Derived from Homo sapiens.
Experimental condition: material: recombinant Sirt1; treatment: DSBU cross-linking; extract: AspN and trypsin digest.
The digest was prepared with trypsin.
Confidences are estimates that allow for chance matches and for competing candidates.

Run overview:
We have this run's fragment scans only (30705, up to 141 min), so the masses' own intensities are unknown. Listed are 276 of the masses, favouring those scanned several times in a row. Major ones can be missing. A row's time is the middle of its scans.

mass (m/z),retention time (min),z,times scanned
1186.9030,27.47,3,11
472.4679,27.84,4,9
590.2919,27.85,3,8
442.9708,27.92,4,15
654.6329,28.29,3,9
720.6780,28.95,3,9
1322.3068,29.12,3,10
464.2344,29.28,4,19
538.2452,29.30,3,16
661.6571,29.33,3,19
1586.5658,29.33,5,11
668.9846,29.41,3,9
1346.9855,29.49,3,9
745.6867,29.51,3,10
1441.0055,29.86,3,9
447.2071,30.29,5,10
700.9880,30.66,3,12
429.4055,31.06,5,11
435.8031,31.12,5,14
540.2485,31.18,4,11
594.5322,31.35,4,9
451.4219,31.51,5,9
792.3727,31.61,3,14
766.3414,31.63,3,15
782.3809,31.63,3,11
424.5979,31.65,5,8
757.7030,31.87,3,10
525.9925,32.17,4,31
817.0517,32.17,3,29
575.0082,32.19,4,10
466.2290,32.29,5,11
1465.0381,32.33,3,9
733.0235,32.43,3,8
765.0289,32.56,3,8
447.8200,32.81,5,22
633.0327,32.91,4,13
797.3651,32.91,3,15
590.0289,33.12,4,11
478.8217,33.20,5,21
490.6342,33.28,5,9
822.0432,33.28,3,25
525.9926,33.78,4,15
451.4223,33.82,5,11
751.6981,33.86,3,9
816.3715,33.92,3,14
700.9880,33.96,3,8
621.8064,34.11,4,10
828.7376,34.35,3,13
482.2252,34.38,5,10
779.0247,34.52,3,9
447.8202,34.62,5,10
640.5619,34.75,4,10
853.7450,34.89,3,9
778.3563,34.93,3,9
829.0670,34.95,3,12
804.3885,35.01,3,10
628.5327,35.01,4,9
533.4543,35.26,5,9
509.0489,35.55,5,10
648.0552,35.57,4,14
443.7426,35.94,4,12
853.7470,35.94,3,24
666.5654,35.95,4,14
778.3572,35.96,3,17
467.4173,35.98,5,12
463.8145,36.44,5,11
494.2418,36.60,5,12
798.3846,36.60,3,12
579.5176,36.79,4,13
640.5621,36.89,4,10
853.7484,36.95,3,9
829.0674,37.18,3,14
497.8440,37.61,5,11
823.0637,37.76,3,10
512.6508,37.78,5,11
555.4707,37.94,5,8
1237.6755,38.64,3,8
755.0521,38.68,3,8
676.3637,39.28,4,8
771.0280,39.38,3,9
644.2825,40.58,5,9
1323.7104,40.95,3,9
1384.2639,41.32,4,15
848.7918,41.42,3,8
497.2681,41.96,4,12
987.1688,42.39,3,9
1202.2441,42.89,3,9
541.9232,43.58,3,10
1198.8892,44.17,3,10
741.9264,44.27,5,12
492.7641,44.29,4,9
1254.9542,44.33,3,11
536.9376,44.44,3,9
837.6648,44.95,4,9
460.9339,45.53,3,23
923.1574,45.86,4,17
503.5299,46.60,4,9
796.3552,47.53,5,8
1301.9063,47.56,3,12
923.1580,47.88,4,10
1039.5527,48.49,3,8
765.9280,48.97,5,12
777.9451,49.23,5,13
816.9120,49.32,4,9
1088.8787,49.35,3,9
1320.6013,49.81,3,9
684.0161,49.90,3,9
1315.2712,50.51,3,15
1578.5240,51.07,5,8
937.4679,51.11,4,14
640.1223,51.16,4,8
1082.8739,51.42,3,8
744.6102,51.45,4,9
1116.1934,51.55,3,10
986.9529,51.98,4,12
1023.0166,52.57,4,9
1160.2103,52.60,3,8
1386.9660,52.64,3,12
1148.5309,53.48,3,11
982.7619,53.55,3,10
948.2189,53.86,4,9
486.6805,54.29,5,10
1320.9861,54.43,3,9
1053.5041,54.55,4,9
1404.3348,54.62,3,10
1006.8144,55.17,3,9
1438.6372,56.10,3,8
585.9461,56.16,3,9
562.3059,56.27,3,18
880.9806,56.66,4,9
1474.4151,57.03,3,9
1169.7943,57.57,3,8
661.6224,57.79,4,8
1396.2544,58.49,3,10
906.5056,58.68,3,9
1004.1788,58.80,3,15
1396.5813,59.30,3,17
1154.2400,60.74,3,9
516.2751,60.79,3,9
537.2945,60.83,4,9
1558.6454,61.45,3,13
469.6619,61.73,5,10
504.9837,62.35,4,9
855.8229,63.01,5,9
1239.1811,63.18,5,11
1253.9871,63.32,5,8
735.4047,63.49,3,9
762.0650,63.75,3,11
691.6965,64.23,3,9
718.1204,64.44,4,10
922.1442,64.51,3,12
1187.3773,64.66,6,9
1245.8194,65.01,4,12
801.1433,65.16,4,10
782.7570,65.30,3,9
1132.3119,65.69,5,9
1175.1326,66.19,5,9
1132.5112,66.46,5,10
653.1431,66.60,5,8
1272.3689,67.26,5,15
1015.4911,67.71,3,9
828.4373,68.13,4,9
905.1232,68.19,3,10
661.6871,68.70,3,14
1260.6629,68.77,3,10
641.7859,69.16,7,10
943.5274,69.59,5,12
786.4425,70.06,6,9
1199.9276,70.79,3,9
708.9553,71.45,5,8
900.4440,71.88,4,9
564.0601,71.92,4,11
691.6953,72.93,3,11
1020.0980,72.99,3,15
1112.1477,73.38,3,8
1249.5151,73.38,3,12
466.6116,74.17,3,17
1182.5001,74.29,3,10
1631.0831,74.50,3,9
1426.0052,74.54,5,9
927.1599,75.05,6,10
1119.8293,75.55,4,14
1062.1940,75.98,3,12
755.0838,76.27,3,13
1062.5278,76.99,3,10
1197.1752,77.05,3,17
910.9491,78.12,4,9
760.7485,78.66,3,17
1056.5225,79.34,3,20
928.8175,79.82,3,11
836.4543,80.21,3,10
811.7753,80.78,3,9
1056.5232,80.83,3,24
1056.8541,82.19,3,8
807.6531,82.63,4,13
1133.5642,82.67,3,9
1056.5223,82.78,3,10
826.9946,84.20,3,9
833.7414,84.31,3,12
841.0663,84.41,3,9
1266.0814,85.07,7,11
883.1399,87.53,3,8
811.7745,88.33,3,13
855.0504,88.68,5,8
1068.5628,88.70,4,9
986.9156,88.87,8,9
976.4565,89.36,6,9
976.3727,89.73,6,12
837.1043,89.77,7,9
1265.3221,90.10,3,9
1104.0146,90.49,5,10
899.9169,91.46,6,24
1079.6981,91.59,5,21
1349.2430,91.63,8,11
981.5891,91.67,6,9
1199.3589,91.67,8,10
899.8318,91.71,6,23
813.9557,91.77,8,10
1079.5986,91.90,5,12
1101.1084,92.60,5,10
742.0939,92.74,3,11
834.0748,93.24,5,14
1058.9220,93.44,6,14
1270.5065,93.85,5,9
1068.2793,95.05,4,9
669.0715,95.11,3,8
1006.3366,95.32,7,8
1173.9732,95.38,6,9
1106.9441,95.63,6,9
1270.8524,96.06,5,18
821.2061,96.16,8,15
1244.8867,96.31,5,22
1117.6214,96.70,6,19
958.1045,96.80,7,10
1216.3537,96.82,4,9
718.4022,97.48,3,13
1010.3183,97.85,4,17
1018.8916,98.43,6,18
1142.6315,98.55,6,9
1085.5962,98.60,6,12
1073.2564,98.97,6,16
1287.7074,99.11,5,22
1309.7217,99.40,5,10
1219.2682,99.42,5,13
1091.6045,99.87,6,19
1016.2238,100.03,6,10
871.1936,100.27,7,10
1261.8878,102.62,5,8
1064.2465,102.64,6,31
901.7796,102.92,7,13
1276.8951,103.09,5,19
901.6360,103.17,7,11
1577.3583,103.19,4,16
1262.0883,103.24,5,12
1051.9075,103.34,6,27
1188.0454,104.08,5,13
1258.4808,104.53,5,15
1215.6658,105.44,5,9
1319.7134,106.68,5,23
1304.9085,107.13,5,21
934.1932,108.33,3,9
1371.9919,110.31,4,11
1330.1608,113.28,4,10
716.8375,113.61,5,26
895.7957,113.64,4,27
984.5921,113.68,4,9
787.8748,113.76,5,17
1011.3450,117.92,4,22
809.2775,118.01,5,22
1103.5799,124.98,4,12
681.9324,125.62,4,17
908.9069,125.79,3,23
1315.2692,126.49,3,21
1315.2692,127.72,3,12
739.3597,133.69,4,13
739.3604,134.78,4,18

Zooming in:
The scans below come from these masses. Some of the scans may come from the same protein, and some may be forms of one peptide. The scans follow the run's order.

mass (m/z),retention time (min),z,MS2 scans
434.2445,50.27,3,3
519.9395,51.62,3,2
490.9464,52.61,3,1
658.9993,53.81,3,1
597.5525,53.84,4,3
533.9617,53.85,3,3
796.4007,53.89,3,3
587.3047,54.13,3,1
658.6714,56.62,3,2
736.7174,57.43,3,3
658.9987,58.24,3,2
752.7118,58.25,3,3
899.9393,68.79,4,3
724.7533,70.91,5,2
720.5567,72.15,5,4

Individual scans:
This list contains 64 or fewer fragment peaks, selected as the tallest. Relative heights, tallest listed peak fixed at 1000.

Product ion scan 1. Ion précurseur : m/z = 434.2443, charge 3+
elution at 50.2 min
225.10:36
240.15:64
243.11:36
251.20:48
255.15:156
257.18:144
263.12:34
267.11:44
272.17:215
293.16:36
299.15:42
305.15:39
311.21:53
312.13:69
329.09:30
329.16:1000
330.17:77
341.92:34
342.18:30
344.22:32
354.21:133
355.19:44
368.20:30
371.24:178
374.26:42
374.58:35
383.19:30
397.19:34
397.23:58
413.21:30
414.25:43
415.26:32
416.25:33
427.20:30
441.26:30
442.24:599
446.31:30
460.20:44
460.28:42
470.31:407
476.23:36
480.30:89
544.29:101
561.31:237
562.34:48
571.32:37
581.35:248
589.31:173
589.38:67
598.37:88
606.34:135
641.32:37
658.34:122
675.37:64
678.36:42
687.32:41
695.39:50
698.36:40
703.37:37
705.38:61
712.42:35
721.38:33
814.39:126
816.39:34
Peptide: RGDIFNQVVPR
Assignment confidence: 0.99
Protein: NAD-dependent protein deacetylase sirtuin-1 (SIRT1, Q96EB6)
Peak annotations: [(255.15, "y2-17"), (272.17, "y2"), (312.13, "b3-17"), (329.16, "b3"), (342.18, "int(NQV)"), (354.21, "y3-17"), (371.24, "y3"), (414.25, "a4"), (442.24, "b4"), (470.31, "y4"), (544.29, "y9^2"), (561.31, "a5"), (581.35, "y5-17"), (589.31, "b5"), (598.37, "y5"), (695.39, "y6-17"), (712.42, "y6"), (814.39, "b7-17")]

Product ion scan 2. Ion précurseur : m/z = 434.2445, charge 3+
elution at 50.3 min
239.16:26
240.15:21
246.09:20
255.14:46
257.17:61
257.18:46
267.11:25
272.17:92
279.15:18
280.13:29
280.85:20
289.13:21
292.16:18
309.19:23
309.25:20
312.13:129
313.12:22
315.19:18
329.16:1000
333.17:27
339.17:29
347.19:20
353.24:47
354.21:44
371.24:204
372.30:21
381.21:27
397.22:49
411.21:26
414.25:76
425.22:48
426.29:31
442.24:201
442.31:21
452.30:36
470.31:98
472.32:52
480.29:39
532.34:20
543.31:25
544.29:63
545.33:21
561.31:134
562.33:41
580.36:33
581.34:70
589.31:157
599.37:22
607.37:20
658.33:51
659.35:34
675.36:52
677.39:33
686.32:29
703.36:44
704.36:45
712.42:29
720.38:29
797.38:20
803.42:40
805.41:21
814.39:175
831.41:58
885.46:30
The same precursor as scan 1 and at about the same time. Recurring here: scan 1's b3, b4, b5, y2, y3, y4 and y6.
Peptide: RGDIFNQVVPR
Assignment confidence: 0.99
Protein: NAD-dependent protein deacetylase sirtuin-1 (SIRT1, Q96EB6)
Peak annotations: [(255.14, "y2-17"), (272.17, "y2"), (312.13, "b3-17"), (329.16, "b3"), (354.21, "y3-17"), (371.24, "y3"), (414.25, "a4"), (425.22, "b4-17"), (442.24, "b4"), (452.30, "y4-18"), (470.31, "y4"), (581.34, "y5-17"), (589.31, "b5"), (675.36, "a6"), (703.36, "b6"), (712.42, "y6"), (814.39, "b7-17"), (831.41, "b7")]

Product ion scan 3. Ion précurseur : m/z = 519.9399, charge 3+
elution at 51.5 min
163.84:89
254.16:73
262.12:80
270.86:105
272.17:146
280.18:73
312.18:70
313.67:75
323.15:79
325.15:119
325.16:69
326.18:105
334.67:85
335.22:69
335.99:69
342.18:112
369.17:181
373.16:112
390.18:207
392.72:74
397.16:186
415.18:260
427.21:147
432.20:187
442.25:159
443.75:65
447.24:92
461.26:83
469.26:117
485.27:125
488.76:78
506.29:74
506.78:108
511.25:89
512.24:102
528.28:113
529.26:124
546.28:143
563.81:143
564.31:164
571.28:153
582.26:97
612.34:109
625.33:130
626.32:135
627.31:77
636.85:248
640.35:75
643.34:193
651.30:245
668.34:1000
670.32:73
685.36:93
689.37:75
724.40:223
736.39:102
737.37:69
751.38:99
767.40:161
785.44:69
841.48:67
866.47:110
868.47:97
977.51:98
Peptide: GDIFNQVVPRC[+57.0215]PR
Assignment confidence: 0.99
Protein: NAD-dependent protein deacetylase sirtuin-1 (SIRT1, Q96EB6)
Peak annotations: [(254.16, "y2-18"), (272.17, "y2"), (334.67, "y5-17^2"), (342.18, "int(NQV)"), (390.18, "int(FNQ)"), (392.72, "y6^2"), (415.18, "y3-17"), (432.20, "y3"), (442.25, "y7^2"), (506.29, "y8^2"), (511.25, "int(PRC[+57.0215]P)"), (563.81, "b10^2"), (564.31, "b10^2 M+1"), (571.28, "y4-17"), (636.85, "y10^2"), (668.34, "y5-17"), (685.36, "y5"), (767.40, "y6-17"), (866.47, "y7-17")]

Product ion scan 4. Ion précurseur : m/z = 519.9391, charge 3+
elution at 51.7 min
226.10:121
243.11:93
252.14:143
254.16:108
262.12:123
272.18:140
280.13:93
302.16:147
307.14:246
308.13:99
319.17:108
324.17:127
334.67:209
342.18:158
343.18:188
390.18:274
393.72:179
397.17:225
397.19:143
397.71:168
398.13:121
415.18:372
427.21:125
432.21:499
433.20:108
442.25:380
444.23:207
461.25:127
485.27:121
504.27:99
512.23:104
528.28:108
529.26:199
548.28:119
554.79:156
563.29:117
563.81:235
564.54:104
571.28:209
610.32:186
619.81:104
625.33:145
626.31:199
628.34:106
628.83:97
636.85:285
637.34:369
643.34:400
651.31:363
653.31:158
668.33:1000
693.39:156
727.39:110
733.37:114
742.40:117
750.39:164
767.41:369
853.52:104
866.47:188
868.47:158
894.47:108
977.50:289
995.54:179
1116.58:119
Same precursor as scan 3 and at about the same time. Shared peaks include scan 3's b10^2, y2, y3, y7^2 and y10^2.
Peptide: GDIFNQVVPRC[+57.0215]PR
Assignment confidence: 0.99
Protein: NAD-dependent protein deacetylase sirtuin-1 (SIRT1, Q96EB6)
Peak annotations: [(254.16, "y2-18"), (272.18, "y2"), (334.67, "y5-17^2"), (342.18, "int(NQV)"), (343.18, "y5^2"), (390.18, "int(FNQ)"), (415.18, "y3-17"), (432.21, "y3"), (433.20, "b4"), (442.25, "y7^2"), (554.79, "y9-17^2"), (563.29, "y9^2"), (563.81, "b10^2"), (571.28, "y4-17"), (628.34, "y10-17^2"), (636.85, "y10^2"), (668.33, "y5-17"), (693.39, "y11^2"), (767.41, "y6-17"), (866.47, "y7-17")]

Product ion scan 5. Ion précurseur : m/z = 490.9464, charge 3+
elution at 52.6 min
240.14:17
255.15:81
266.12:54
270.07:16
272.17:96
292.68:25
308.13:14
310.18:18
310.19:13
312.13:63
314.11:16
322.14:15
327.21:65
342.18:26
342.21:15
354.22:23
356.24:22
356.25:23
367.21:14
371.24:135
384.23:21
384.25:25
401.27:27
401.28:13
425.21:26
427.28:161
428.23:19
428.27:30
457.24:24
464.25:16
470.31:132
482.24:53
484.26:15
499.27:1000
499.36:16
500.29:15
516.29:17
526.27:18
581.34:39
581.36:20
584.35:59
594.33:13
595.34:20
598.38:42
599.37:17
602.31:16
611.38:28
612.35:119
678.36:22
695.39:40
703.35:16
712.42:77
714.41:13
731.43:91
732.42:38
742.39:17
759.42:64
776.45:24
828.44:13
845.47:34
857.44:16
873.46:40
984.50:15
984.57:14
Compared with scan 2, the neutral mass is about 170.11 Da heavier. Recurring here: scan 2's y2, y3, y4 and y6. Moved by the same mass: scan 2's b3 to 499.27 (b5 here), b4 to 612.35 (b6 here), b5 to 759.42 (b7 here), b6 to 873.46 (b8 here).
Peptide: AVRGDIFNQVVPR
Assignment confidence: 0.99
Protein: NAD-dependent protein deacetylase sirtuin-1 (SIRT1, Q96EB6)
Peak annotations: [(255.15, "y2-17"), (272.17, "y2"), (310.19, "b3-17"), (327.21, "b3"), (342.18, "int(NQV)"), (354.22, "y3-17"), (356.24, "a4"), (367.21, "b4-17"), (371.24, "y3"), (384.23, "b4"), (428.23, "b8-18^2"), (470.31, "y4"), (482.24, "b5-17"), (499.27, "b5"), (581.34, "y5-17"), (584.35, "a6"), (594.33, "b6-18"), (598.38, "y5"), (612.35, "b6"), (695.39, "y6-17"), (712.42, "y6"), (742.39, "b7-17"), (759.42, "b7"), (845.47, "a8"), (873.46, "b8"), (984.50, "b9-17")]

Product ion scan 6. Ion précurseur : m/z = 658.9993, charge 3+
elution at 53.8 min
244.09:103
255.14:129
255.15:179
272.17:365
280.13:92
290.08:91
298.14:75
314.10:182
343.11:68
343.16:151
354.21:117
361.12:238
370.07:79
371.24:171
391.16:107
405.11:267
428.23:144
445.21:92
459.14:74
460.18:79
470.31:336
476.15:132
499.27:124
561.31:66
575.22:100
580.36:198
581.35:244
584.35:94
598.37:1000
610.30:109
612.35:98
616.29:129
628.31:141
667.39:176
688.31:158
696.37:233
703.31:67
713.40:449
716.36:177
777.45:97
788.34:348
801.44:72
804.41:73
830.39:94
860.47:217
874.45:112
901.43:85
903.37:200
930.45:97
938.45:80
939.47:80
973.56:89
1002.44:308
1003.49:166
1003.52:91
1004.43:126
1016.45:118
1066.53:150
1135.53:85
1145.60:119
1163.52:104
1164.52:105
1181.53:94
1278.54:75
Relative to scan 5, the neutral mass is about 504.16 Da heavier. Shared peaks include scan 5's y2, y3, y4 and y5.
Peptide: VDC[+57.0215]EAVRGDIFN[+0.9840]QVVPR
Assignment confidence: 0.99
Protein: NAD-dependent protein deacetylase sirtuin-1 (SIRT1, Q96EB6)
Peak annotations: [(244.09, "int(N[+0.9840]Q)"), (255.14, "y2-17"), (272.17, "y2"), (290.08, "int(C[+57.0215]E)"), (343.11, "int(C[+57.0215]EA-18)"), (343.16, "int(N[+0.9840]QV)"), (354.21, "y3-17"), (361.12, "int(C[+57.0215]EA)"), (371.24, "y3"), (391.16, "int(FN[+0.9840]Q)"), (405.11, "int(DC[+57.0215]E)"), (428.23, "int(VRGD)"), (470.31, "y4"), (476.15, "int(DC[+57.0215]EA)"), (575.22, "b5"), (581.35, "y5-17"), (598.37, "y5"), (696.37, "y6-17"), (713.40, "y6"), (830.39, "b7"), (860.47, "y7"), (938.45, "y16^2"), (973.56, "y8"), (1002.44, "b9"), (1145.60, "y10")]

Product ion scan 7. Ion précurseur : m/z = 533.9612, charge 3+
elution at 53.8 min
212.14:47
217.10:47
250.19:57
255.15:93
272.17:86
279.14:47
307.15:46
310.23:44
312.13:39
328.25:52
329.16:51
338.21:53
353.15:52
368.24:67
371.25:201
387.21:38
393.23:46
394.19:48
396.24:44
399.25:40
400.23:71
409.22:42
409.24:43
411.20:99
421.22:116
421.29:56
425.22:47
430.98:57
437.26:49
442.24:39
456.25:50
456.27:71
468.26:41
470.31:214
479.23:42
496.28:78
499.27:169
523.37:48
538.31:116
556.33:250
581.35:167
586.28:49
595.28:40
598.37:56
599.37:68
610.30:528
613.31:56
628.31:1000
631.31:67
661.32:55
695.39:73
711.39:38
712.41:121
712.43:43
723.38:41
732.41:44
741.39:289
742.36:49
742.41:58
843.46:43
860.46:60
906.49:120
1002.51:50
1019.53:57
Compared with scan 5, the neutral mass is about 129.04 Da heavier. Shared peaks include scan 5's y2, y3, y4, y5 and y6. Moved by the same mass: that scan's b3 to 456.27 (b4 here), b5 to 628.31 (b6 here), b6 to 741.39 (b7 here), b8 to 1002.51 (b9 here).
Peptide: EAVRGDIFNQVVPR
Assignment confidence: 0.99
Protein: NAD-dependent protein deacetylase sirtuin-1 (SIRT1, Q96EB6)
Peak annotations: [(255.15, "y2-17"), (272.17, "y2"), (329.16, "int(RGD)"), (371.25, "y3"), (442.24, "int(RGDI)"), (456.27, "b4"), (470.31, "y4"), (581.35, "y5-17"), (598.37, "y5"), (610.30, "b6-18"), (628.31, "b6"), (695.39, "y6-17"), (712.41, "y6"), (723.38, "b7-18"), (741.39, "b7"), (1002.51, "b9")]

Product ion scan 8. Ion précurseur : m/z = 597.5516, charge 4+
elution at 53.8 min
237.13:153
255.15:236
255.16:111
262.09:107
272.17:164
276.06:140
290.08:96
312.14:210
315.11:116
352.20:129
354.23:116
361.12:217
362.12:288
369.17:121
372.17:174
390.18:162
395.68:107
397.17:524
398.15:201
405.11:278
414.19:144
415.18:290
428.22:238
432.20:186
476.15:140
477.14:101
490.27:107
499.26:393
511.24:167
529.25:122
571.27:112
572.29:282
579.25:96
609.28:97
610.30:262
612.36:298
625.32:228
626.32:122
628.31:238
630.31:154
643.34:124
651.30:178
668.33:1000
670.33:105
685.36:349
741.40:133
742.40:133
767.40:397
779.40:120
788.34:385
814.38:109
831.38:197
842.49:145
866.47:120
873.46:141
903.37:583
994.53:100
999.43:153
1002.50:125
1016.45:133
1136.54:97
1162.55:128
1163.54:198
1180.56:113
Relative to scan 3, this peptide measures about 829.38 Da heavier. The peaks in common include scan 3's y2, y3 and y5.
Peptide: VDC[+57.0215]EAVRGDIFNQVVPRC[+57.0215]PR
Assignment confidence: 0.60
Protein: NAD-dependent protein deacetylase sirtuin-1 (SIRT1, Q96EB6), if the peptide is right
Peak annotations: [(255.15, "y2-17"), (272.17, "y2"), (361.12, "int(C[+57.0215]EA)"), (390.18, "int(FNQ)"), (405.11, "int(DC[+57.0215]E)"), (414.19, "y3-18"), (415.18, "y3-17"), (428.22, "int(VRGD)"), (432.20, "y3"), (511.24, "int(PRC[+57.0215]P)"), (571.27, "y4-17"), (668.33, "y5-17"), (685.36, "y5"), (767.40, "y6-17"), (779.40, "y13^2"), (866.47, "y7-17"), (994.53, "y8-17")]

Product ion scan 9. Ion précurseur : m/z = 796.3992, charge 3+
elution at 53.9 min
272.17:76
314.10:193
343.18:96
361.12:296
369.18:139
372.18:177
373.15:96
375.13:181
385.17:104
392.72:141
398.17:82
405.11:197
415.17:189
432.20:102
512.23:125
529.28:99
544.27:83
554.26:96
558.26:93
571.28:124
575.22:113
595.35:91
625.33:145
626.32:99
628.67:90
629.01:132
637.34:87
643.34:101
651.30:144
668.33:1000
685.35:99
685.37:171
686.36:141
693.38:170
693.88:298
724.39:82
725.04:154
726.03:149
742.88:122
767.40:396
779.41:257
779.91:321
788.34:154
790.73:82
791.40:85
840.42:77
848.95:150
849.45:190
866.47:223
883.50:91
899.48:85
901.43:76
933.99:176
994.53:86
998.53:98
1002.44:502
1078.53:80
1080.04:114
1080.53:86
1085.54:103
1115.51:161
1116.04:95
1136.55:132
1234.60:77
Relative to scan 3, the neutral mass is about 829.38 Da heavier. Shared peaks include that scan's y2, y3, y5 and y6^2.
Peptide: VDC[+57.0215]EAVRGDIFNQVVPRC[+57.0215]PR
Assignment confidence: 0.99
Protein: NAD-dependent protein deacetylase sirtuin-1 (SIRT1, Q96EB6)
Peak annotations: [(272.17, "y2"), (343.18, "y5^2"), (361.12, "int(C[+57.0215]EA)"), (375.13, "b3"), (392.72, "y6^2"), (405.11, "int(DC[+57.0215]E)"), (415.17, "y3-17"), (432.20, "y3"), (558.26, "b10^2"), (571.28, "y4-17"), (575.22, "b5"), (668.33, "y5-17"), (685.35, "y5"), (693.38, "y11^2"), (767.40, "y6-17"), (779.41, "y13^2"), (779.91, "y13^2 M+1"), (790.73, "precursor-17^3"), (848.95, "y14-17^2"), (849.45, "y14-17^2 M+1"), (866.47, "y7-17"), (883.50, "y7"), (933.99, "y16-17^2"), (994.53, "y8-17"), (998.53, "y17-17^2"), (1002.44, "b9"), (1078.53, "y18-17^2"), (1115.51, "b10")]

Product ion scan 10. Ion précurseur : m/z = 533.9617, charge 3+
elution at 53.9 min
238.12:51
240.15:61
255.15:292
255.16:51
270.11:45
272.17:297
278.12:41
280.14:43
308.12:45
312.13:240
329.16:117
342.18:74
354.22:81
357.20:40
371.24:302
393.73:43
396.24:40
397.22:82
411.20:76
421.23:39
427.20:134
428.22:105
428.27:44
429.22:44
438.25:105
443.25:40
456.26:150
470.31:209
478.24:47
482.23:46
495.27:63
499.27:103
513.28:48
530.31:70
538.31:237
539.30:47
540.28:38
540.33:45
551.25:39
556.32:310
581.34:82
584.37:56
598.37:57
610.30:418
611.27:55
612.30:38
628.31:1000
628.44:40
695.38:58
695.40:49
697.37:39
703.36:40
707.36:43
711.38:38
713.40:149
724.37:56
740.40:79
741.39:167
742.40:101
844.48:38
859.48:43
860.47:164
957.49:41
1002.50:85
Same precursor as scan 7 and at about the same time. Shared peaks include that scan's b4, b6, b7, b9, y2, y3, y4 and y5.
Peptide: EAVRGDIFNQVVPR
Assignment confidence: 0.99
Protein: NAD-dependent protein deacetylase sirtuin-1 (SIRT1, Q96EB6)
Peak annotations: [(255.15, "y2-17"), (272.17, "y2"), (329.16, "int(RGD)"), (354.22, "y3-17"), (371.24, "y3"), (428.22, "int(VRGD)"), (428.27, "a4"), (438.25, "b4-18"), (456.26, "b4"), (470.31, "y4"), (495.27, "b5-18"), (513.28, "b5"), (581.34, "y5-17"), (598.37, "y5"), (610.30, "b6-18"), (611.27, "b6-17"), (628.31, "b6"), (695.38, "y6-17"), (724.37, "b7-17"), (741.39, "b7"), (859.48, "y7"), (1002.50, "b9")]

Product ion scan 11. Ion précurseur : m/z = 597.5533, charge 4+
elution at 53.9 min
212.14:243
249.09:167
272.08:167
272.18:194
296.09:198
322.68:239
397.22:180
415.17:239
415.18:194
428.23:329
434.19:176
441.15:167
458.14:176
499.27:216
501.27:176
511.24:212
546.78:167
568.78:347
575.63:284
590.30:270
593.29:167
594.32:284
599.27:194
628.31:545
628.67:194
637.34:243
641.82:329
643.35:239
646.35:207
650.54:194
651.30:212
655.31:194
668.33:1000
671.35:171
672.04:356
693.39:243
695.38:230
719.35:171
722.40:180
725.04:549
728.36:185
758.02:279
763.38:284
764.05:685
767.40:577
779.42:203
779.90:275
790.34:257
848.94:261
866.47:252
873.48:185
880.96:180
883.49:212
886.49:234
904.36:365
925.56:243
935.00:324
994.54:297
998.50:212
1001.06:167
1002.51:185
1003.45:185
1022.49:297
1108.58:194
The same neutral mass as scan 9, at another charge and at about the same time. The peaks in common include that scan's y2, y7, y11^2 and y13^2.
Peptide: VDC[+57.0215]EAVRGDIFNQVVPRC[+57.0215]PR
Assignment confidence: 0.90
Protein: NAD-dependent protein deacetylase sirtuin-1 (SIRT1, Q96EB6)
Peak annotations: [(272.18, "y2"), (415.18, "y3-17"), (428.23, "int(VRGD)"), (593.29, "precursor-17^4"), (628.67, "y16^3"), (668.33, "y5-17"), (693.39, "y11^2"), (725.04, "y18^3"), (763.38, "y19^3"), (767.40, "y6-17"), (779.42, "y13^2"), (848.94, "y14-17^2"), (866.47, "y7-17"), (883.49, "y7"), (994.54, "y8-17"), (998.50, "y17-17^2"), (1108.58, "y9-17")]

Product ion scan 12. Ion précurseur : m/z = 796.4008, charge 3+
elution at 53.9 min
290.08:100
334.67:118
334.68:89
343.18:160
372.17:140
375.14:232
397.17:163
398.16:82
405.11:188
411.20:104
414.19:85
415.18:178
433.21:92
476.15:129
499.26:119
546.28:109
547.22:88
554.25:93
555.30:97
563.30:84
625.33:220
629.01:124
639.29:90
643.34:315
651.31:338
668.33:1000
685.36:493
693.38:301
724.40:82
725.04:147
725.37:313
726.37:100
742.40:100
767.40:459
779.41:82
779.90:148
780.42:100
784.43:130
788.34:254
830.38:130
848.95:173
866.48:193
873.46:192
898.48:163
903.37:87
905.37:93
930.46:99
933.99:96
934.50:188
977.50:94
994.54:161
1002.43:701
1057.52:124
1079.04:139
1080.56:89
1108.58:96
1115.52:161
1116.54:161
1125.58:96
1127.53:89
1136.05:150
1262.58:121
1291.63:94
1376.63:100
The same neutral mass as scan 11, at another charge and at about the same time. Shared peaks include that scan's y11^2, y13^2 and y18^3.
Peptide: VDC[+57.0215]EAVRGDIFNQVVPRC[+57.0215]PR
Assignment confidence: 0.90
Protein: NAD-dependent protein deacetylase sirtuin-1 (SIRT1, Q96EB6)
Peak annotations: [(290.08, "int(C[+57.0215]E)"), (334.67, "y5-17^2"), (343.18, "y5^2"), (375.14, "b3"), (405.11, "int(DC[+57.0215]E)"), (414.19, "y3-18"), (415.18, "y3-17"), (476.15, "int(DC[+57.0215]EA)"), (563.30, "y9^2"), (668.33, "y5-17"), (685.36, "y5"), (693.38, "y11^2"), (725.04, "y18^3"), (725.37, "y18^3 M+1"), (767.40, "y6-17"), (779.41, "y13^2"), (784.43, "y6"), (830.38, "b7"), (848.95, "y14-17^2"), (866.48, "y7-17"), (898.48, "y15-17^2"), (933.99, "y16-17^2"), (934.50, "y16-17^2 M+1"), (994.54, "y8-17"), (1002.43, "b9"), (1108.58, "y9-17"), (1115.52, "b10"), (1136.05, "y19-17^2"), (1262.58, "b11"), (1376.63, "b12")]

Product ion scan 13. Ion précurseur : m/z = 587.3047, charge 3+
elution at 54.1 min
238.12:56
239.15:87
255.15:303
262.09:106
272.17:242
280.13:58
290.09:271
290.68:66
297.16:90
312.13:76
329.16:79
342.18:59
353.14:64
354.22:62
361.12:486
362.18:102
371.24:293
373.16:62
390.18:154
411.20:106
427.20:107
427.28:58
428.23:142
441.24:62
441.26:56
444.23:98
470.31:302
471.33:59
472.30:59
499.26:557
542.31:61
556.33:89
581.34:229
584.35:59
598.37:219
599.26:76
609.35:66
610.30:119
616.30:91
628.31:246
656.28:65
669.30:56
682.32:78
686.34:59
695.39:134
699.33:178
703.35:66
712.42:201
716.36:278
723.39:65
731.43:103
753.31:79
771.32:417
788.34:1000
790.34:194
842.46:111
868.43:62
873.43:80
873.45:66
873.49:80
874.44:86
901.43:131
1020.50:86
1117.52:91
Relative to scan 10, this peptide measures about 160.03 Da heavier. The peaks in common include scan 10's y2, y3, y4 and y5. Moved by the same mass: that scan's b4 to 616.30 (b5 here), b6 to 788.34 (b7 here), b7 to 901.43 (b8 here).
Peptide: C[+57.0215]EAVRGDIFNQVVPR
Assignment confidence: 0.99
Protein: NAD-dependent protein deacetylase sirtuin-1 (SIRT1, Q96EB6)
Peak annotations: [(255.15, "y2-17"), (262.09, "a2"), (272.17, "y2"), (290.09, "b2"), (329.16, "int(RGD)"), (354.22, "y3-17"), (361.12, "b3"), (371.24, "y3"), (390.18, "int(FNQ)"), (428.23, "int(VRGD)"), (470.31, "y4"), (581.34, "y5-17"), (598.37, "y5"), (599.26, "b5-17"), (616.30, "b5"), (656.28, "b6-17"), (686.34, "b12-18^2"), (695.39, "y6-17"), (712.42, "y6"), (771.32, "b7-17"), (788.34, "b7"), (842.46, "y7-17"), (901.43, "b8")]

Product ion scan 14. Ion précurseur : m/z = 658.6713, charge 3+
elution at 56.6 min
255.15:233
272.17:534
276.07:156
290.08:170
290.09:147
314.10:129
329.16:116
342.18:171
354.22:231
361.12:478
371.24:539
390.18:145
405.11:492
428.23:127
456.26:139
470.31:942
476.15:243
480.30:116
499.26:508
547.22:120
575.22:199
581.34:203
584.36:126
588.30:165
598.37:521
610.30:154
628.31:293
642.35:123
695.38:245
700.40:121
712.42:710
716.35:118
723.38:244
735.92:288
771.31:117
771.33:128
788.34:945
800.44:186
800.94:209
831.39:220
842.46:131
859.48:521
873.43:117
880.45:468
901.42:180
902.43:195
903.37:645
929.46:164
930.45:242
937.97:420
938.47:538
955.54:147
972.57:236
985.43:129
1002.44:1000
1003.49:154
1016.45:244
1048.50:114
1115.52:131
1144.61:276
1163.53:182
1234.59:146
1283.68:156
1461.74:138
Compared with scan 6, this peptide measures about 0.98 Da lighter. Shared peaks include scan 6's b5, b9, y2, y3, y4 and y5. Moved by the same mass, divided by the ion's charge: that scan's y6 to 712.42, y7 to 859.48, y8 to 972.57, y10 to 1144.61, y16^2 to 937.97.
Peptide: VDC[+57.0215]EAVRGDIFNQVVPR
Assignment confidence: 0.99
Protein: NAD-dependent protein deacetylase sirtuin-1 (SIRT1, Q96EB6)
Peak annotations: [(255.15, "y2-17"), (272.17, "y2"), (276.07, "int(DC[+57.0215])"), (342.18, "int(NQV)"), (354.22, "y3-17"), (361.12, "int(C[+57.0215]EA)"), (371.24, "y3"), (390.18, "int(FNQ)"), (405.11, "int(DC[+57.0215]E)"), (428.23, "int(VRGD)"), (456.26, "int(EAVR)"), (470.31, "y4"), (476.15, "int(DC[+57.0215]EA)"), (547.22, "a5"), (575.22, "b5"), (581.34, "y5-17"), (598.37, "y5"), (642.35, "y11-17^2"), (695.38, "y6-17"), (700.40, "y12^2"), (712.42, "y6"), (735.92, "y13^2"), (800.44, "y14^2"), (800.94, "y14^2 M+1"), (842.46, "y7-17"), (859.48, "y7"), (880.45, "y15^2"), (929.46, "y16-17^2"), (937.97, "y16^2"), (938.47, "y16^2 M+1"), (955.54, "y8-17"), (972.57, "y8"), (1002.44, "b9"), (1115.52, "b10"), (1144.61, "y10"), (1283.68, "y11-17")]

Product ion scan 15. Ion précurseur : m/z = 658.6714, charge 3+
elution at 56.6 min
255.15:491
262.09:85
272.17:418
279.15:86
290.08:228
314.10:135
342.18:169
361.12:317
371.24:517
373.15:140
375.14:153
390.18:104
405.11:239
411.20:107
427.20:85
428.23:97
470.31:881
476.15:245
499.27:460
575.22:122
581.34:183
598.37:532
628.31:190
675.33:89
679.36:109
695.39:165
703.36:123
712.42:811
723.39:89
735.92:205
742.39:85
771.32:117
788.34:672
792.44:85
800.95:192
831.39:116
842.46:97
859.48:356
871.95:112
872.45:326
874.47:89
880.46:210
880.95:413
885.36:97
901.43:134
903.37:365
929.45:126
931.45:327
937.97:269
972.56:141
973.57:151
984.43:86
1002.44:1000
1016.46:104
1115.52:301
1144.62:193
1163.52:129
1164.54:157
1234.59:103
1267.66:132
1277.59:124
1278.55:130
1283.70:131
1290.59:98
Same precursor as scan 14 and at about the same time. The peaks in common include scan 14's y5, y6, y7, y8, y10, y13^2, y15^2 and y16^2.
Peptide: VDC[+57.0215]EAVRGDIFNQVVPR
Assignment confidence: 0.99
Protein: NAD-dependent protein deacetylase sirtuin-1 (SIRT1, Q96EB6)
Peak annotations: [(255.15, "y2-17"), (262.09, "int(C[+57.0215]E-28)"), (272.17, "y2"), (290.08, "int(C[+57.0215]E)"), (342.18, "int(NQV)"), (361.12, "int(C[+57.0215]EA)"), (371.24, "y3"), (375.14, "b3"), (390.18, "int(FNQ)"), (405.11, "int(DC[+57.0215]E)"), (470.31, "y4"), (476.15, "int(DC[+57.0215]EA)"), (575.22, "b5"), (581.34, "y5-17"), (598.37, "y5"), (695.39, "y6-17"), (712.42, "y6"), (735.92, "y13^2"), (842.46, "y7-17"), (859.48, "y7"), (871.95, "y15-17^2"), (880.46, "y15^2"), (880.95, "y15^2 M+1"), (929.45, "y16-17^2"), (937.97, "y16^2"), (972.56, "y8"), (973.57, "y8 M+1"), (984.43, "b9-18"), (1002.44, "b9"), (1115.52, "b10"), (1144.62, "y10"), (1283.70, "y11-17")]

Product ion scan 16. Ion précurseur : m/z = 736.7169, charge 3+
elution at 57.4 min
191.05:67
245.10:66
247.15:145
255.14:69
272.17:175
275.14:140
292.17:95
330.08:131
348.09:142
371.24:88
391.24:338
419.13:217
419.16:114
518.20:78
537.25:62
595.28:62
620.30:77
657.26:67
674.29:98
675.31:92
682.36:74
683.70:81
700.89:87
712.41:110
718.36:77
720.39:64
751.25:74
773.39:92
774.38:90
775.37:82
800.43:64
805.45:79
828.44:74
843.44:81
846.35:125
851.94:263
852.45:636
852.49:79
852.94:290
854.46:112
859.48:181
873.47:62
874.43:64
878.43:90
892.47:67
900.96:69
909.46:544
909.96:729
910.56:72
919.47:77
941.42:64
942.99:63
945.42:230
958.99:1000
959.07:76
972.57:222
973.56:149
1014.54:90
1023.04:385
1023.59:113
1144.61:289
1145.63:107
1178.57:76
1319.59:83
Compared with scan 15, this peptide measures about 234.14 Da heavier. The peaks in common include scan 15's y2, y3, y6, y7, y8 and y10.
Peptide: YKVDCEAVRGDIFNQVVPR
Assignment confidence: 0.99
Protein: NAD-dependent protein deacetylase sirtuin-1 (SIRT1, Q96EB6)
Peak annotations: [(255.14, "y2-17"), (272.17, "y2"), (275.14, "b2-17"), (292.17, "b2"), (330.08, "int(DCE-18)"), (348.09, "int(DCE)"), (371.24, "y3"), (391.24, "b3"), (419.13, "int(DCEA)"), (682.36, "y18^3"), (712.41, "y6"), (800.43, "y14^2"), (843.44, "y15-17^2"), (851.94, "y15^2"), (859.48, "y7"), (900.96, "y16-17^2"), (909.46, "y16^2"), (909.96, "y16^2 M+1"), (958.99, "y17^2"), (972.57, "y8"), (1014.54, "y18-17^2"), (1023.04, "y18^2"), (1144.61, "y10")]

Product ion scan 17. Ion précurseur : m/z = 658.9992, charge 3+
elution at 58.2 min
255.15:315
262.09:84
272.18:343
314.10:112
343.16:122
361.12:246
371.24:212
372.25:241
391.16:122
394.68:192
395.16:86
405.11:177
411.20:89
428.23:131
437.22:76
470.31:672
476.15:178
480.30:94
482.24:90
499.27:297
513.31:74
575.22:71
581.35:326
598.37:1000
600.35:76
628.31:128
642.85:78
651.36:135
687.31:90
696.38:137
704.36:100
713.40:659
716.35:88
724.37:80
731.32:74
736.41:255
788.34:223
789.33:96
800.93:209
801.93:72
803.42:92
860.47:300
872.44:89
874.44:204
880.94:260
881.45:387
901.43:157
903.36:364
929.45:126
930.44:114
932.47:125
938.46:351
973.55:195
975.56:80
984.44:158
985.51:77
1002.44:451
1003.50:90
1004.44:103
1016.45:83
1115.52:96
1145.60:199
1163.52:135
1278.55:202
Same precursor as scan 6, but 4 min later. Recurring here: scan 6's y3, y4, y5, y6, y7, y8, y10 and y16^2.
Peptide: VDC[+57.0215]EAVRGDIFN[+0.9840]QVVPR
Assignment confidence: 0.98
Protein: NAD-dependent protein deacetylase sirtuin-1 (SIRT1, Q96EB6)
Peak annotations: [(255.15, "y2-17"), (272.18, "y2"), (343.16, "int(N[+0.9840]QV)"), (361.12, "int(C[+57.0215]EA)"), (371.24, "y3"), (391.16, "int(FN[+0.9840]Q)"), (405.11, "int(DC[+57.0215]E)"), (428.23, "int(VRGD)"), (470.31, "y4"), (476.15, "int(DC[+57.0215]EA)"), (575.22, "b5"), (581.35, "y5-17"), (598.37, "y5"), (642.85, "y11-17^2"), (651.36, "y11^2"), (696.38, "y6-17"), (713.40, "y6"), (736.41, "y13^2"), (800.93, "y14^2"), (860.47, "y7"), (872.44, "y15-17^2"), (880.94, "y15^2"), (881.45, "y15^2 M+1"), (929.45, "y16-18^2"), (938.46, "y16^2"), (973.55, "y8"), (984.44, "b9-18"), (1002.44, "b9"), (1115.52, "b10"), (1145.60, "y10")]

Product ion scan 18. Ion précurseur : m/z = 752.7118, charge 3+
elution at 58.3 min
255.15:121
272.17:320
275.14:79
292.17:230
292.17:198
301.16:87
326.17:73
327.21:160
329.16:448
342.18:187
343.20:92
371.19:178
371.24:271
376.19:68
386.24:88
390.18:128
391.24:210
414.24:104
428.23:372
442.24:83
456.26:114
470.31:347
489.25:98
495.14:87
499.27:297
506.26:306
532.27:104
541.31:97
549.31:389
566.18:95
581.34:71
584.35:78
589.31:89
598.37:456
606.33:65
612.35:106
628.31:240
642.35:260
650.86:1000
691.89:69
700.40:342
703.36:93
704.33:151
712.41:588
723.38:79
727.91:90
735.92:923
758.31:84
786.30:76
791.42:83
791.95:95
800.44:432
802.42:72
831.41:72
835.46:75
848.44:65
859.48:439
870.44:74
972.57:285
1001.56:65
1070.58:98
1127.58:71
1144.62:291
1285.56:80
Against scan 16, the neutral mass is about 47.98 Da heavier. Shared peaks include that scan's b3, y2, y3, y6, y7, y8, y10 and y14^2.
Peptide: YKVDC[+47.9847]EAVRGDIFNQVVPR
Assignment confidence: 0.90
Protein: NAD-dependent protein deacetylase sirtuin-1 (SIRT1, Q96EB6)
Peak annotations: [(255.15, "y2-17"), (272.17, "y2"), (275.14, "b2-17"), (292.17, "b2"), (327.21, "int(AVR)"), (329.16, "int(RGD)"), (342.18, "int(NQV)"), (343.20, "int(KVD)"), (371.24, "y3"), (390.18, "int(FNQ)"), (391.24, "b3"), (428.23, "int(VRGD)"), (442.24, "int(RGDI)"), (456.26, "int(EAVR)"), (470.31, "y4"), (489.25, "int(FNQV)"), (495.14, "int(VDC[+47.9847]E)"), (506.26, "b4"), (581.34, "y5-17"), (598.37, "y5"), (642.35, "y11-17^2"), (650.86, "y11^2"), (691.89, "y12-17^2"), (700.40, "y12^2"), (712.41, "y6"), (735.92, "y13^2"), (758.31, "a6"), (786.30, "b6"), (800.44, "y14^2"), (859.48, "y7"), (972.57, "y8"), (1127.58, "y10-17"), (1144.62, "y10")]

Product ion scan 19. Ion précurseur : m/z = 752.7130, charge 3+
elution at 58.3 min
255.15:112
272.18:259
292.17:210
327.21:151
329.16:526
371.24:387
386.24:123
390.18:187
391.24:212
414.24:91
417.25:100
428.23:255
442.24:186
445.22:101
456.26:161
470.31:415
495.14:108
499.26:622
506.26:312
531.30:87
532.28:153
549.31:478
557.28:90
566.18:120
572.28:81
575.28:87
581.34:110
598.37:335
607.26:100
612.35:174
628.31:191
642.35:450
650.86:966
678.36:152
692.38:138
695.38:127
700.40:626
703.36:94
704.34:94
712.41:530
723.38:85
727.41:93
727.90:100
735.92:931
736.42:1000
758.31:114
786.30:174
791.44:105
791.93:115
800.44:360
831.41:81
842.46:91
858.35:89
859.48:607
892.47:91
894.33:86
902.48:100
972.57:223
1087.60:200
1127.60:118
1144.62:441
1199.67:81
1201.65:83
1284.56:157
The same precursor as scan 18 and at about the same time. Recurring here: that scan's y6, y7, y8, y10, y11^2, y12^2, y13^2 and y14^2.
Peptide: YKVDC[+47.9847]EAVRGDIFNQVVPR
Assignment confidence: 0.90
Protein: NAD-dependent protein deacetylase sirtuin-1 (SIRT1, Q96EB6)
Peak annotations: [(255.15, "y2-17"), (272.18, "y2"), (292.17, "b2"), (329.16, "int(RGD)"), (371.24, "y3"), (391.24, "b3"), (428.23, "int(VRGD)"), (442.24, "int(RGDI)"), (456.26, "int(EAVR)"), (470.31, "y4"), (495.14, "int(VDC[+47.9847]E)"), (506.26, "b4"), (581.34, "y5-17"), (598.37, "y5"), (642.35, "y11-17^2"), (650.86, "y11^2"), (695.38, "y6-17"), (700.40, "y12^2"), (712.41, "y6"), (727.41, "y13-17^2"), (735.92, "y13^2"), (736.42, "y13^2 M+1"), (758.31, "a6"), (786.30, "b6"), (791.44, "y14-18^2"), (791.93, "y14-17^2"), (800.44, "y14^2"), (842.46, "y7-17"), (859.48, "y7"), (972.57, "y8"), (1087.60, "y9"), (1127.60, "y10-17"), (1144.62, "y10"), (1284.56, "b11")]

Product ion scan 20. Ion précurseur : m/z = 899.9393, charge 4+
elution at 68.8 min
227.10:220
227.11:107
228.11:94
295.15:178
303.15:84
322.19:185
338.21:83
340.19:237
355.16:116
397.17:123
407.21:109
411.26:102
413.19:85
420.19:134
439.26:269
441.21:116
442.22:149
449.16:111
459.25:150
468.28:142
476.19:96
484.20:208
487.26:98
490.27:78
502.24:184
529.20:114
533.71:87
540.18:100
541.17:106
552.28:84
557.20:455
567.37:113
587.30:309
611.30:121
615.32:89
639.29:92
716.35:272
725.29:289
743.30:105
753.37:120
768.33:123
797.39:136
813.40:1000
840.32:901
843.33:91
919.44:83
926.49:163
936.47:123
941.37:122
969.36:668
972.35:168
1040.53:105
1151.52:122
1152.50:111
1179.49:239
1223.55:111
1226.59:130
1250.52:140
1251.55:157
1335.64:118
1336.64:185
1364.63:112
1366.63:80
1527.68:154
Peptide: C[+39.9949]PRC[+57.0215]PADEPLAIM[+15.9949]KPEIVFFGENLPEQFHR
Assignment confidence: 0.70
Protein: NAD-dependent protein deacetylase sirtuin-1 (SIRT1, Q96EB6), if the peptide is right
Peak annotations: [(227.10, "int(EP)"), (295.15, "y2-17"), (340.19, "int(EPL)"), (355.16, "int(PEQ)"), (397.17, "b3"), (407.21, "y6^2"), (413.19, "int(QFH)"), (439.26, "int(PEIV)"), (442.22, "y3-17"), (459.25, "y3"), (468.28, "int(KPEI)"), (476.19, "b8-18^2"), (529.20, "a4"), (533.71, "b9^2"), (540.18, "b4-17"), (557.20, "b4"), (587.30, "y4"), (639.29, "int(PEQFH)"), (716.35, "y5"), (725.29, "b6"), (813.40, "y6"), (840.32, "b7"), (926.49, "y7"), (941.37, "a8"), (969.36, "b8"), (1040.53, "y8"), (1179.49, "b10"), (1226.59, "y10"), (1250.52, "b11")]

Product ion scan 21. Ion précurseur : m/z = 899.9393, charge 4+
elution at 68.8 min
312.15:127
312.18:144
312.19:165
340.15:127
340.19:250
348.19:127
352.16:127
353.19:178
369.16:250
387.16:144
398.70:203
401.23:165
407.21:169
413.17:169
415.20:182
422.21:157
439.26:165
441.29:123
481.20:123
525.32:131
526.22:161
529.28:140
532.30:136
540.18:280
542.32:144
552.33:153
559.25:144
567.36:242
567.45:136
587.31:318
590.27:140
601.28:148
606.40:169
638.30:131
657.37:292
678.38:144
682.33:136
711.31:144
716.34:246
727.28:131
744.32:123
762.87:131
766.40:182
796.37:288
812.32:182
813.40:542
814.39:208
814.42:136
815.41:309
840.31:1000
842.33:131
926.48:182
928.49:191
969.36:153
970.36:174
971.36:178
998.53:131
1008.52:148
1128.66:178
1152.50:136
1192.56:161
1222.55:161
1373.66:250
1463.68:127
Peptide: C[+39.9949]PRC[+57.0215]PADEPLAIM[+15.9949]KPEIVFFGENLPEQFHR
Assignment confidence: 0.35
Protein: NAD-dependent protein deacetylase sirtuin-1 (SIRT1, Q96EB6), if the peptide is right
Peak annotations: [(312.18, "y2"), (407.21, "y6^2"), (413.17, "int(PADE)"), (587.31, "y4"), (716.34, "y5"), (796.37, "y6-17"), (812.32, "a7"), (813.40, "y6"), (840.31, "b7"), (926.48, "y7"), (969.36, "b8"), (970.36, "b8 M+1"), (971.36, "b8 M+2"), (1373.66, "y11")]

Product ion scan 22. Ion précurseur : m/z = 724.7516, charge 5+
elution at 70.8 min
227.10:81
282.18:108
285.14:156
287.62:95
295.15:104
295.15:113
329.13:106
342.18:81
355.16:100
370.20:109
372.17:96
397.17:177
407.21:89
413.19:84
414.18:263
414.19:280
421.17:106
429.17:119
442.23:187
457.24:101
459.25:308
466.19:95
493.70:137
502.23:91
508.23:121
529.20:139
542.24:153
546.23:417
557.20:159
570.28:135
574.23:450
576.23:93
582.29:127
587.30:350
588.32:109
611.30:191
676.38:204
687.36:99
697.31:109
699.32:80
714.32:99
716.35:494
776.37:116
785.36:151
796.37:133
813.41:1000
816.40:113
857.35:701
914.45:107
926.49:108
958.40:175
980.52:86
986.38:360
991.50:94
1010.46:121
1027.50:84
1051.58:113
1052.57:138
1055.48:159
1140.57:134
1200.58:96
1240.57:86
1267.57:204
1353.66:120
Peptide: C[+57.0215]PRC[+57.0215]PADEPLAIMKPEIVFFGENLPEQFHR, carrying a sodium ion in place of a proton (+21.982 Da) at an undetermined site
Assignment confidence: 0.40
Protein: NAD-dependent protein deacetylase sirtuin-1 (SIRT1, Q96EB6), if the peptide is right
Peak annotations: [(227.10, "int(EP)"), (282.18, "int(PLA)"), (285.14, "int(FH)"), (287.62, "b4^2"), (295.15, "int(FF)"), (295.15, "y2-17"), (329.13, "int(C[+57.0215]PA)"), (355.16, "int(PEQ)"), (397.17, "b3-17"), (407.21, "y6^2"), (413.19, "int(QFH)"), (414.19, "b3"), (429.17, "b7^2"), (442.23, "y3-17"), (459.25, "y3"), (493.70, "b8^2"), (502.23, "int(PEQF)"), (542.24, "int(EQFH)"), (546.23, "a4"), (557.20, "b4-17"), (570.28, "y4-17"), (574.23, "b4"), (582.29, "int(PRC[+57.0215]PA)"), (587.30, "y4"), (699.32, "y5-17"), (716.35, "y5"), (796.37, "y6-17"), (813.41, "y6"), (857.35, "b7"), (926.49, "y7"), (958.40, "a8"), (986.38, "b8"), (1267.57, "b11")]

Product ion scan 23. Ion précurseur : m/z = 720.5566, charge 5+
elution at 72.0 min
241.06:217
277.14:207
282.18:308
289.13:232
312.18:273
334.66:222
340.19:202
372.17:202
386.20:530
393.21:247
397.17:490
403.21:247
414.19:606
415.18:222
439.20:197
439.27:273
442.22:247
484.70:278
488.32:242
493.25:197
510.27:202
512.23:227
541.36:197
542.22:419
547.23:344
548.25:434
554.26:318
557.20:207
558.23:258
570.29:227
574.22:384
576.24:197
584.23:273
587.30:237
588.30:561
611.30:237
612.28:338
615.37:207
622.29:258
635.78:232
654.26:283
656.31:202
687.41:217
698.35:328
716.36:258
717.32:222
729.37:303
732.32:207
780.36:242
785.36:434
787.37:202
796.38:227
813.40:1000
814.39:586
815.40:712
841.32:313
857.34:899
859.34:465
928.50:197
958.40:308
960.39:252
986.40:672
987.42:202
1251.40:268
Peptide: C[+57.0215]PRC[+57.0215]PADEPLAIMKPEIVFFGENLPEQFHR isolated at M+1
Assignment confidence: 0.35
Other candidates: C[+57.0215]PRC[+57.0215]PADEPLAIMKPEIVFFGEN[+0.9840]LPEQFHR - 0.30; C[+57.0215]PRC[+57.0215]PADEPLAIMKPEIVFFGENLPEQ[+0.9840]FHR - 0.15
Protein: NAD-dependent protein deacetylase sirtuin-1 (SIRT1, Q96EB6), if the peptide is right
Peak annotations, assuming the first: [(282.18, "int(PLA)"), (312.18, "y2"), (340.19, "int(EPL)"), (386.20, "a3"), (397.17, "b3-17"), (414.19, "b3"), (442.22, "y3-17"), (484.70, "b8-18^2"), (542.22, "b9^2"), (557.20, "b4-17"), (570.29, "y4-17"), (574.22, "b4"), (587.30, "y4"), (654.26, "b5-17"), (716.36, "y5"), (796.38, "y6-17"), (813.40, "y6"), (857.34, "b7"), (958.40, "a8"), (986.40, "b8")]

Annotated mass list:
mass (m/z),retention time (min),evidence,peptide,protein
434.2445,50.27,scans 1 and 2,RGDIFNQVVPR,SIRT1
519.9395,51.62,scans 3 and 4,GDIFNQVVPRC[+57.0215]PR,SIRT1
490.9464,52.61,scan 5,AVRGDIFNQVVPR,SIRT1
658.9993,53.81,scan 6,VDC[+57.0215]EAVRGDIFN[+0.9840]QVVPR,SIRT1
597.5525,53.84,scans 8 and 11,VDC[+57.0215]EAVRGDIFNQVVPRC[+57.0215]PR,SIRT1
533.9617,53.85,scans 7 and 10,EAVRGDIFNQVVPR,SIRT1
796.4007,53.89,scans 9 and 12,VDC[+57.0215]EAVRGDIFNQVVPRC[+57.0215]PR,SIRT1
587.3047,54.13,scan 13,C[+57.0215]EAVRGDIFNQVVPR,SIRT1
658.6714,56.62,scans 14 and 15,VDC[+57.0215]EAVRGDIFNQVVPR,SIRT1
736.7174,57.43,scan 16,YKVDCEAVRGDIFNQVVPR,SIRT1
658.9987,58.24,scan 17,VDC[+57.0215]EAVRGDIFN[+0.9840]QVVPR,SIRT1
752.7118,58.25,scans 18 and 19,YKVDC[+47.9847]EAVRGDIFNQVVPR,SIRT1
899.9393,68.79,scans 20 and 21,C[+39.9949]PRC[+57.0215]PADEPLAIM[+15.9949]KPEIVFFGENLPEQFHR (uncertain),"SIRT1, if the peptide is right"
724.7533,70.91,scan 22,C[+57.0215]PRC[+57.0215]PADEPLAIMKPEIVFFGENLPEQFHR with a sodium ion in place of a proton (+21.982 Da); the site is not settled (only a guess),"SIRT1, if the peptide is right"
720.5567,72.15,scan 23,C[+57.0215]PRC[+57.0215]PADEPLAIMKPEIVFFGENLPEQFHR isolated at M+1 (only a guess),"SIRT1, if the peptide is right"

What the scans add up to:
- Scans 1, 2, 3, 4, 5, 6, 7, 9, 10, 11, 12, 13, 14, 15, 16, 17, 18 and 19: 8 peptides of NAD-dependent protein deacetylase sirtuin-1 (SIRT1, Q96EB6). These scans cover residues 376-397 of its 747 residues. Scans 8, 20, 21, 22 and 23 may belong here too.